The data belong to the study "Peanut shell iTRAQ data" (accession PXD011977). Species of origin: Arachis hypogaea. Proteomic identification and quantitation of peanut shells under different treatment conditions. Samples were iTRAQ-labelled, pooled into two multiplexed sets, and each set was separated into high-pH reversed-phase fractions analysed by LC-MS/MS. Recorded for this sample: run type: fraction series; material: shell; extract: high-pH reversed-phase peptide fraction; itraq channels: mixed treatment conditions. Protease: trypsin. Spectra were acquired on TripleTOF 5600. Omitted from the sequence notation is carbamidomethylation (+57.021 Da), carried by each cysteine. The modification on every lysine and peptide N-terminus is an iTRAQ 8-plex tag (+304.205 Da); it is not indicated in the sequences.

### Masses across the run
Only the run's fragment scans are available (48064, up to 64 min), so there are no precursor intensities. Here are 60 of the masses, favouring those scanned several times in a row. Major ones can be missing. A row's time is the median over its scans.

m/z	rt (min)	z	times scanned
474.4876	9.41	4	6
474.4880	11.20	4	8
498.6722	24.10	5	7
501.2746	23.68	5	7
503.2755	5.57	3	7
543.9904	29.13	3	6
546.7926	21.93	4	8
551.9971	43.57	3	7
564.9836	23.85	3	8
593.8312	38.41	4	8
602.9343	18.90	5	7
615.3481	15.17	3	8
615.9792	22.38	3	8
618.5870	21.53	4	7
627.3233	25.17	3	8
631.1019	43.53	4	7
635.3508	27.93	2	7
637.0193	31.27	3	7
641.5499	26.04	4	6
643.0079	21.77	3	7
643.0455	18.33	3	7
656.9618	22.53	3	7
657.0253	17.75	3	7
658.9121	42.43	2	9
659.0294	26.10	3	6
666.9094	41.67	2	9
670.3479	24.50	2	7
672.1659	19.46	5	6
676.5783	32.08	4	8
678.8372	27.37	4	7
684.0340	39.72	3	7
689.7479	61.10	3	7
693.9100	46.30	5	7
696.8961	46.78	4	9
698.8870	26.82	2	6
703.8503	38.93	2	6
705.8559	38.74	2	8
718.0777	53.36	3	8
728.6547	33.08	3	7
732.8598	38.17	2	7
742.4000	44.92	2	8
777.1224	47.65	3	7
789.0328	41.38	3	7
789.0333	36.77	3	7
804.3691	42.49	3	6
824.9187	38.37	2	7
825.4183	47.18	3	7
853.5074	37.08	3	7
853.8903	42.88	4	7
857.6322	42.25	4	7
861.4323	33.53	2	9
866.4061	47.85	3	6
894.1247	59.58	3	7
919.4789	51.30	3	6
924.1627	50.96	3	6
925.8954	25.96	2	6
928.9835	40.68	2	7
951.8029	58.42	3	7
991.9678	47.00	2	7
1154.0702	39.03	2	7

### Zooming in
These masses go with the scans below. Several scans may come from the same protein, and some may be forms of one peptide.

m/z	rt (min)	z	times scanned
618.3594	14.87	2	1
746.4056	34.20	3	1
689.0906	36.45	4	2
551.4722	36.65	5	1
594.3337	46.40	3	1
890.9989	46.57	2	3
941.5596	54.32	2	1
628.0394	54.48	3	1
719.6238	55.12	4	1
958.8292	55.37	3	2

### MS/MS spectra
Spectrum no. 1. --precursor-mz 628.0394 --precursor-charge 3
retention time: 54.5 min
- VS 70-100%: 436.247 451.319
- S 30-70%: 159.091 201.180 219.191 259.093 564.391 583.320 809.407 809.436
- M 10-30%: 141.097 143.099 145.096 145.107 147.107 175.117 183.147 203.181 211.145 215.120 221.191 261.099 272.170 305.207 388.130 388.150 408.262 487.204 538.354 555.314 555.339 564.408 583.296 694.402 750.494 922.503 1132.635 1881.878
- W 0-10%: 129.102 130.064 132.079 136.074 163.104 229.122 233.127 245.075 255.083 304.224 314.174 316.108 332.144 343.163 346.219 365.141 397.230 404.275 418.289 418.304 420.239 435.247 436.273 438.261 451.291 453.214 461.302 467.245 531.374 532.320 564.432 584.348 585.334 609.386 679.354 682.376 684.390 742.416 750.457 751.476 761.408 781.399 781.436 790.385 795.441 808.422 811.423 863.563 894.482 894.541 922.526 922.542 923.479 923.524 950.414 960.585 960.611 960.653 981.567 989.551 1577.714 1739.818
Peptide: MFPEIPLWIK
Assignment confidence: 99%
Other candidates: -
Peak labels: y1 = 451.32, y2 = 564.41, y3 = 750.49, y4 = 863.56, y5 = 960.61, b1 = 436.25, b2 = 583.32, b4 = 809.41, b5 = 922.50, b7 = 1132.64, a1 = 408.26, imm W = 159.09

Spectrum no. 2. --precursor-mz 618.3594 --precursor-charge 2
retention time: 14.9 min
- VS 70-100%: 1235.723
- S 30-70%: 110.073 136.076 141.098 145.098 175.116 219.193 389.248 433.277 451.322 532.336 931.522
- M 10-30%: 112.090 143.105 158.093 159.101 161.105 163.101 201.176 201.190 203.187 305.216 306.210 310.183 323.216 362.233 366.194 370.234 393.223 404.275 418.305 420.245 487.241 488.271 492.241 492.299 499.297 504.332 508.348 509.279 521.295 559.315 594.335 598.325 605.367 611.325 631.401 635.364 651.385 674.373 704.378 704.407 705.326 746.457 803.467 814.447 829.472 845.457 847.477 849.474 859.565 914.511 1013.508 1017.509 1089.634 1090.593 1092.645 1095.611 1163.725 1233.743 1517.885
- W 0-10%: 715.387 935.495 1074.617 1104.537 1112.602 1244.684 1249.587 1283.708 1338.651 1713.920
Peptide: QVVTDLTR
Assignment confidence: 90%
Other candidates: -
Peak labels: y1 = 175.12, y3 = 389.25, y6 = 704.41, y7 = 803.47, b1 = 433.28, b2 = 532.34, b3 = 631.40, b5 = 847.48, y1-NH3 = 158.09, y4-NH3 = 487.24, y7-H2O²⁺ = 393.22, b5-H2O = 829.47, a2 = 504.33, prec = 1235.72

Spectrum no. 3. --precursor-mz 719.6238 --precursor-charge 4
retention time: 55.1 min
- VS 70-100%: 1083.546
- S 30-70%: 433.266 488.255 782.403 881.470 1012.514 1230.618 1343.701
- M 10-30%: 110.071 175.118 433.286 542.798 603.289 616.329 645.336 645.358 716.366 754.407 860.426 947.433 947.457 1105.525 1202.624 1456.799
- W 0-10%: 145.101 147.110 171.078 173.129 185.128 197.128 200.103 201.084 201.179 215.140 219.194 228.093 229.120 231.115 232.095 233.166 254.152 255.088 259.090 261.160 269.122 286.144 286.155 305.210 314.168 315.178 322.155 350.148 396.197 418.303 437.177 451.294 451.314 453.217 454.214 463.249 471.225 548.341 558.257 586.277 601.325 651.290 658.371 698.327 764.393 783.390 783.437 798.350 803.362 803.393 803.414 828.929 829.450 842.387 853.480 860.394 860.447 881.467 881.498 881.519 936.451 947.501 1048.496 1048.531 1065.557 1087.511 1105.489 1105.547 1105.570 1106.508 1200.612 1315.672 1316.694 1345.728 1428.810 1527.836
Peptide: QPDHVMAFLLAELGTSGSLDGQQR picked at isotope +1
Assignment confidence: 99%
Other candidates: -
Peak labels: y1 = 175.12, y4 = 488.26, y5 = 603.29, y6 = 716.37, y7 = 803.39, y8 = 860.43, y9 = 947.46, y10 = 1048.50, y11 = 1105.53, b1 = 433.27, b3 = 645.36, b4 = 782.40, b5 = 881.47, b6 = 1012.51, b7 = 1083.55, b8 = 1230.62, b9 = 1343.70, b10 = 1456.80, b11 = 1527.84, b12²⁺ = 828.93, y2-NH3 = 286.16, y4-NH3 = 471.23, y11-H2O = 1087.51, y12-H2O = 1200.61, b4-H2O = 764.39, b7-H2O = 1065.56, a4 = 754.41, a5 = 853.48, a8 = 1202.62, LA internal = 185.13, AE internal = 201.08, VM internal = 231.12, FL internal = 261.16, LAE internal = 314.17, PDHVMA internal = 651.29, imm H = 110.07, intact tag = 305.21

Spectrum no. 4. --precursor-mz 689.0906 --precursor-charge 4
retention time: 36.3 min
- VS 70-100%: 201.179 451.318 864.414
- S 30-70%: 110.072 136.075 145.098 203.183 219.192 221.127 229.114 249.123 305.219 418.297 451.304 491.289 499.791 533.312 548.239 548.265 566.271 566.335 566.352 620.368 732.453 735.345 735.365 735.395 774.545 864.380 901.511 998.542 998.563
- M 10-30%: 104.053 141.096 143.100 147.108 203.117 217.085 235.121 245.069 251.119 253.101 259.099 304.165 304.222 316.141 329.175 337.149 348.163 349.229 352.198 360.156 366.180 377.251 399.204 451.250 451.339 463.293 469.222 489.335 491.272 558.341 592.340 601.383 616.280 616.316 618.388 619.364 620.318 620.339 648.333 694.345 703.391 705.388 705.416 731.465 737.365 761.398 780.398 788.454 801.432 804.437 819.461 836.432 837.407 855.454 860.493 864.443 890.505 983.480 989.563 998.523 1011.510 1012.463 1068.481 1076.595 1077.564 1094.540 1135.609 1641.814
Peptide: WEDEFTFMLDHPPTHDK
Assignment confidence: 99%
Other candidates: -
Peak labels: y1 = 451.32, y2 = 566.35, y3 = 703.39, y4 = 804.44, y5 = 901.51, y5²⁺ = 451.25, y6 = 998.56, y6²⁺ = 499.79, y7 = 1135.61, y11 = 1641.81, b1 = 491.29, b2 = 620.34, b3 = 735.37, b4 = 864.41, y6-NH3²⁺ = 491.27, a1 = 463.29, a2 = 592.34, MLD internal = 360.16, LDH internal = 366.18, imm M = 104.05, imm H = 110.07

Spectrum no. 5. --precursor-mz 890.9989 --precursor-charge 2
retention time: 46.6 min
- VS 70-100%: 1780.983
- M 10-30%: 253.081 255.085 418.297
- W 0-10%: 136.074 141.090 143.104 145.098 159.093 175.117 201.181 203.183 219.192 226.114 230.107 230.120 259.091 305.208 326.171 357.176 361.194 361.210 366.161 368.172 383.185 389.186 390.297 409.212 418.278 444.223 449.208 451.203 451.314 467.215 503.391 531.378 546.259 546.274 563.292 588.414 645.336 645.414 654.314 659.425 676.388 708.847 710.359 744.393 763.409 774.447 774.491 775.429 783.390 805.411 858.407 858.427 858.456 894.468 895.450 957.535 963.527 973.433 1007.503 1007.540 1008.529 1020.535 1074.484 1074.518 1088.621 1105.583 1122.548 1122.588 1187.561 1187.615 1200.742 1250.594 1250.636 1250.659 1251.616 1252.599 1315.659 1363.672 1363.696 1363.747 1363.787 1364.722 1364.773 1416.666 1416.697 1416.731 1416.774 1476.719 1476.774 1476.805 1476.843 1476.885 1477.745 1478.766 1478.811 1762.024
Peptide: LLGADLMSIPGAYR
Assignment confidence: 99%
Other candidates: -
Peak labels: y1 = 175.12, y3 = 409.21, y5 = 563.29, y6 = 676.39, y7 = 763.41, y9 = 1007.54, y10 = 1122.55, y12 = 1250.64, y13 = 1363.70, b1 = 418.30, b2 = 531.38, b3 = 588.41, y4-NH3 = 449.21, y5-NH3 = 546.27, a1 = 390.30, a2 = 503.39, prec = 1780.98, imm Y = 136.07

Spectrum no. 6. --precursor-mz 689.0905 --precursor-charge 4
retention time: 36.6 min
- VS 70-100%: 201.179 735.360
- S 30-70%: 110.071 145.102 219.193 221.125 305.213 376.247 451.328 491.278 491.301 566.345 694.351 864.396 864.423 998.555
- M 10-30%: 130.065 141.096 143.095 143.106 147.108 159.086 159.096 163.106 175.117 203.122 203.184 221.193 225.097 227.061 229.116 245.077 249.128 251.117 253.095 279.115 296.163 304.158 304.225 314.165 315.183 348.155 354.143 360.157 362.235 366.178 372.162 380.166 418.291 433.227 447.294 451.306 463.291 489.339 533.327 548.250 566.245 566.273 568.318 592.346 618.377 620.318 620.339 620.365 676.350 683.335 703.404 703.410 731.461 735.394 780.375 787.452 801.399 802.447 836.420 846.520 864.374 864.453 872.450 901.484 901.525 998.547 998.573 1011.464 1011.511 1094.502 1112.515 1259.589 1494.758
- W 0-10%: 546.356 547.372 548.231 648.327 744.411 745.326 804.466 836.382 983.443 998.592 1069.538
Same precursor as scan 4 and at about the same time. Recurring here: scan 4's b1, b2, b3, b4, y2, y3 and y6.
Peptide: WEDEFTFMLDHPPTHDK
Assignment confidence: 99%
Other candidates: -
Peak labels: y2 = 566.35, y3 = 703.40, y4 = 804.47, y6 = 998.56, y7²⁺ = 568.32, y10 = 1494.76, b1 = 491.30, b2 = 620.34, b3 = 735.36, b4 = 864.40, b5 = 1011.46, b6 = 1112.52, b7 = 1259.59, b15²⁺ = 1094.50, y6-NH3²⁺ = 491.28, a1 = 463.29, a2 = 592.35, THD internal = 354.14, MLD internal = 360.16, LDH internal = 366.18, TFM internal = 380.17, PPTHD internal = 548.25, imm H = 110.07, intact tag = 305.21

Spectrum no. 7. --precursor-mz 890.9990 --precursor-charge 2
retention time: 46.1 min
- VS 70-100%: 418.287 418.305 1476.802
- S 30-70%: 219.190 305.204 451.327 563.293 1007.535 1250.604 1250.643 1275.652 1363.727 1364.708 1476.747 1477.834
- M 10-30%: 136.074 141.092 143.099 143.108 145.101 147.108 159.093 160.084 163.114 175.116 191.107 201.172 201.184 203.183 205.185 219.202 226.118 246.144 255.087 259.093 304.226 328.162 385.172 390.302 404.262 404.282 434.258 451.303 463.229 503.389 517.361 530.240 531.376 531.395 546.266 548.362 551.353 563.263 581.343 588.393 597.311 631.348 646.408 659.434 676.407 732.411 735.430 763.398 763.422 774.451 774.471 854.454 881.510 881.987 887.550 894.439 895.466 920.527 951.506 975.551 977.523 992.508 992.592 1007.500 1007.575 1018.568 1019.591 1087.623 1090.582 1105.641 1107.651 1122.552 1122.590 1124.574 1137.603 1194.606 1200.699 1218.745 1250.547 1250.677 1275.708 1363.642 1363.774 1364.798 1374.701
The same precursor as scan 5 and at about the same time. The peaks in common include scan 5's b1, b2, y1, y5, y7, y9 and y10.
Peptide: LLGADLMSIPGAYR
Assignment confidence: 99%
Other candidates: -
Peak labels: y1 = 175.12, y5 = 563.29, y7 = 763.40, y8 = 894.44, y9 = 1007.54, y10 = 1122.55, y11²⁺ = 597.31, y12 = 1250.60, y13 = 1363.73, b1 = 418.31, b2 = 531.38, b3 = 588.39, b4 = 659.43, b5 = 774.47, b6 = 887.55, b8 = 1105.64, y5-NH3 = 546.27, b8-H2O = 1087.62, b9-H2O = 1200.70, a1 = 390.30, a2 = 503.39, prec-H2O²⁺ = 881.99, PGA internal = 226.12, imm Y = 136.07

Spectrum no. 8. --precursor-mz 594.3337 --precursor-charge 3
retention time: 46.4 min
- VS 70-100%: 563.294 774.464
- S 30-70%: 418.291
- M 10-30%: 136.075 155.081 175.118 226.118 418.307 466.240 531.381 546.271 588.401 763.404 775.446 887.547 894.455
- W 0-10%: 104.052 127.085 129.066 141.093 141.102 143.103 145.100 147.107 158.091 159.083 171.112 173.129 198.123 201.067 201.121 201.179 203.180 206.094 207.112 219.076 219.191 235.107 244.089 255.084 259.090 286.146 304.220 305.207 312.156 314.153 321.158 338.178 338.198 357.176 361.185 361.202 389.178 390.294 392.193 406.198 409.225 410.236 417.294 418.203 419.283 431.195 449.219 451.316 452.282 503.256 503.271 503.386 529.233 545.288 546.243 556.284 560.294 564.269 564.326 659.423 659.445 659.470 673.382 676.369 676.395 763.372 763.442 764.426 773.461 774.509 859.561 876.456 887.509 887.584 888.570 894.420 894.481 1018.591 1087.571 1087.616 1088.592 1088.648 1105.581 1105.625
Same neutral mass as scan 5, in a different charge state and at about the same time. Recurring here: scan 5's b1, b2, b3, y1, y5 and y7.
Peptide: LLGADLMSIPGAYR
Assignment confidence: 99%
Other candidates: -
Peak labels: y1 = 175.12, y2 = 338.18, y3 = 409.23, y4 = 466.24, y5 = 563.29, y6 = 676.37, y7 = 763.40, y8 = 894.46, b1 = 418.29, b2 = 531.38, b3 = 588.40, b4 = 659.45, b5 = 774.46, b6 = 887.55, b7 = 1018.59, b8 = 1105.63, y1-NH3 = 158.09, y2-NH3 = 321.16, y3-NH3 = 392.19, y4-NH3 = 449.22, y5-NH3 = 546.27, b8-H2O = 1087.62, a1 = 390.29, a2 = 503.39, PG-CO internal = 127.09, GA internal = 129.07, PG internal = 155.08, LG internal = 171.11, SI-CO internal = 173.13, SI internal = 201.12, AY-CO internal = 207.11, PGA internal = 226.12, AY internal = 235.11, LGAD internal = 357.18, ADLM internal = 431.20, imm M = 104.05, imm Y = 136.08

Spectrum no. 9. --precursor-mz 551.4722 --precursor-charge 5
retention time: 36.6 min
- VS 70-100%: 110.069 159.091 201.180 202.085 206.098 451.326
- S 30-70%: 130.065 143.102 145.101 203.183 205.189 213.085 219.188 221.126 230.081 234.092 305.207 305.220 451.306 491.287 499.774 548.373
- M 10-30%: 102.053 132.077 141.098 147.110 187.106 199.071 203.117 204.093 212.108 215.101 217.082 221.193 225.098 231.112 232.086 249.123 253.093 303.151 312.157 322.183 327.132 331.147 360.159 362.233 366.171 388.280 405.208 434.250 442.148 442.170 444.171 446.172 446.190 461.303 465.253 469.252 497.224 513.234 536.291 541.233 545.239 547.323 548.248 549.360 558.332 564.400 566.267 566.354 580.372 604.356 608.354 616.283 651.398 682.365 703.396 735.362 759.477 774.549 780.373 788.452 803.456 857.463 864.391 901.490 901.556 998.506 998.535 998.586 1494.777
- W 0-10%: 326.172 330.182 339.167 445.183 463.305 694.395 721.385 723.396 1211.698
The same neutral mass as scan 6, in a different charge state and at about the same time. The peaks in common include that scan's b3, b4, y2, y3, y6 and y10.
Peptide: WEDEFTFMLDHPPTHDK
Assignment confidence: 99%
Other candidates: -
Peak labels: y1 = 451.33, y2 = 566.35, y3 = 703.40, y5 = 901.49, y6 = 998.54, y6²⁺ = 499.77, y9²⁺ = 682.37, y10 = 1494.78, b1 = 491.29, b3 = 735.36, b4 = 864.39, a1 = 463.31, imm E = 102.05, imm H = 110.07, imm W = 159.09

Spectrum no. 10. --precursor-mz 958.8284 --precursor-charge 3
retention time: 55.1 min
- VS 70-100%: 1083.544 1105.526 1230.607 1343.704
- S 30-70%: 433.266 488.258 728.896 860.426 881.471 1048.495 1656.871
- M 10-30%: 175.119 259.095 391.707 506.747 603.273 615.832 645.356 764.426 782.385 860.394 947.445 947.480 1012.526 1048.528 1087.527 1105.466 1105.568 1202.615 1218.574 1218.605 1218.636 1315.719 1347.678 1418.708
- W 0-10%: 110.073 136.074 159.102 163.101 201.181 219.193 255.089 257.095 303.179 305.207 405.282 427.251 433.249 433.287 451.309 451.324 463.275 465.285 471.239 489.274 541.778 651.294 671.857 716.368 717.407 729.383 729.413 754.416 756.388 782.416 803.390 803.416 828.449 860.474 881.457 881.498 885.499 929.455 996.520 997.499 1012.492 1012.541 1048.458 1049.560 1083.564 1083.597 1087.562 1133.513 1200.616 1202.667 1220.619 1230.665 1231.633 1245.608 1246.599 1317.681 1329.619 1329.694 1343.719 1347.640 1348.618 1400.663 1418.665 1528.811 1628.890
Peptide: QPDHVMAFLLAELGTSGSLDGQQR
Assignment confidence: 99%
Other candidates: -
Peak labels: y1 = 175.12, y2 = 303.18, y4 = 488.26, y5 = 603.27, y6 = 716.37, y7 = 803.39, y8 = 860.43, y9 = 947.45, y10 = 1048.50, y11 = 1105.53, y12 = 1218.61, y13 = 1347.64, y14 = 1418.71, y19²⁺ = 997.50, y22³⁺ = 782.39, b1 = 433.27, b3 = 645.36, b4 = 782.42, b4²⁺ = 391.71, b5 = 881.47, b6 = 1012.53, b7 = 1083.56, b8 = 1230.61, b9 = 1343.70, b10²⁺ = 728.90, b11²⁺ = 764.43, b12 = 1656.87, b13²⁺ = 885.50, y4-NH3 = 471.24, y9-H2O = 929.46, y11-H2O = 1087.53, y12-H2O = 1200.62, y13-H2O = 1329.62, y14-H2O = 1400.66, a1 = 405.28, a4 = 754.42, a9 = 1315.72, PDHVMA internal = 651.29, imm H = 110.07

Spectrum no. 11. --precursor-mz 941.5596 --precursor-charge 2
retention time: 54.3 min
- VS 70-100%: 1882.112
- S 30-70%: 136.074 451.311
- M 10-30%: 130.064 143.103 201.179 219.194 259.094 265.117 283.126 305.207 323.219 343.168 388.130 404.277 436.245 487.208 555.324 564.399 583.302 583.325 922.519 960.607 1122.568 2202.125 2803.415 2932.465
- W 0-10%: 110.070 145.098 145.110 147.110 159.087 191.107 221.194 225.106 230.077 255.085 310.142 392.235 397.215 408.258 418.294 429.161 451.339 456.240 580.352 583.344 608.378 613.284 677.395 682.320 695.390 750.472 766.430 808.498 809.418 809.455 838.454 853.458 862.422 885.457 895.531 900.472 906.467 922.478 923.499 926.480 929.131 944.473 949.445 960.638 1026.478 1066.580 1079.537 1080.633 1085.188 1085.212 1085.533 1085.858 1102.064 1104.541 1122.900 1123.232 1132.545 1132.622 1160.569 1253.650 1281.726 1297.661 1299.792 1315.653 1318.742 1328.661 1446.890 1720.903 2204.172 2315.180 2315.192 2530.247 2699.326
The same neutral mass as scan 1, at another charge and at about the same time. Shared peaks include that scan's b1, b2, b4, b5, b7, y1, y2 and y5.
Peptide: MFPEIPLWIK
Assignment confidence: 99%
Other candidates: -
Peak labels: y1 = 451.31, y2 = 564.40, y3 = 750.47, y5 = 960.61, y8 = 1299.79, y9 = 1446.89, b1 = 436.25, b2 = 583.33, b4 = 809.42, b5 = 922.52, b7 = 1132.62, b8 = 1318.74, a1 = 408.26, a2 = 555.32, prec = 1882.11

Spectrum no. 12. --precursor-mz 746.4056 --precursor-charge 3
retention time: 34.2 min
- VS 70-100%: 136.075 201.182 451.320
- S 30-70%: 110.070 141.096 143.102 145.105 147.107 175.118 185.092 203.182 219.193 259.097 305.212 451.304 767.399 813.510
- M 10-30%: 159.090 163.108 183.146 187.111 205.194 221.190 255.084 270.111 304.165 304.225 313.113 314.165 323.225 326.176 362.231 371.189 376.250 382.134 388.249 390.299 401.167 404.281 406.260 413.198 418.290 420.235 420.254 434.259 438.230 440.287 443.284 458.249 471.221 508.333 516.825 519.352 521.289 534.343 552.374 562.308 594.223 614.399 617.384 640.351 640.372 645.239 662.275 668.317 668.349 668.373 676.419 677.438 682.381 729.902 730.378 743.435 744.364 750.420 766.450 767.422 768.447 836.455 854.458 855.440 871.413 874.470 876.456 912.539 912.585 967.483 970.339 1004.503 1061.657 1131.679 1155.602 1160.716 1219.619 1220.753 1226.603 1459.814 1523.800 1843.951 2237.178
Peptide: N[+0.9840]TFVSQEDVVAQNIVIR
Assignment confidence: 70%
Other candidates: -
Peak labels: y1 = 175.12, y5 = 614.40, y7 = 813.51, b1 = 420.24, b2 = 521.29, b3 = 668.35, b4 = 767.42, b5 = 854.46, b8 = 1226.60, b5-H2O = 836.46, a3 = 640.35, intact tag = 305.21

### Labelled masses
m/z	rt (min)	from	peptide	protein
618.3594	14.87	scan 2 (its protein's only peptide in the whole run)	QVVTDLTR	PheRS DNA binding domain-containing protein (A0A445A8P6) (rests on one peptide)
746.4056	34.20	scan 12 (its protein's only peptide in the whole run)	N[+0.9840]TFVSQEDVVAQNIVIR (uncertain)	PFK, if the peptide is right (rests on one peptide)
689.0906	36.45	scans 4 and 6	WEDEFTFMLDHPPTHDK	Synaptotagmin (A0A445E374)
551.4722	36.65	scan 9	WEDEFTFMLDHPPTHDK	Synaptotagmin (A0A445E374)
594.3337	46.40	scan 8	LLGADLMSIPGAYR	Synaptotagmin (A0A445E374)
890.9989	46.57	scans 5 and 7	LLGADLMSIPGAYR	Synaptotagmin (A0A445E374)
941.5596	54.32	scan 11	MFPEIPLWIK	Synaptotagmin (A0A445E374)
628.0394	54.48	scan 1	MFPEIPLWIK	Synaptotagmin (A0A445E374)
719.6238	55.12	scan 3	QPDHVMAFLLAELGTSGSLDGQQR picked at isotope +1	Eukaryotic translation initiation factor 2 subunit beta (A0A445AMK2)
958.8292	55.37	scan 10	QPDHVMAFLLAELGTSGSLDGQQR	Eukaryotic translation initiation factor 2 subunit beta (A0A445AMK2)

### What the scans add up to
- Scans 1, 4, 5, 6, 7, 8, 9 and 11: 3 peptides of Synaptotagmin (Ahy_A03g016421, A0A445E374). These scans cover residues 55-64, 211-224 and 462-478 of its 537 residues.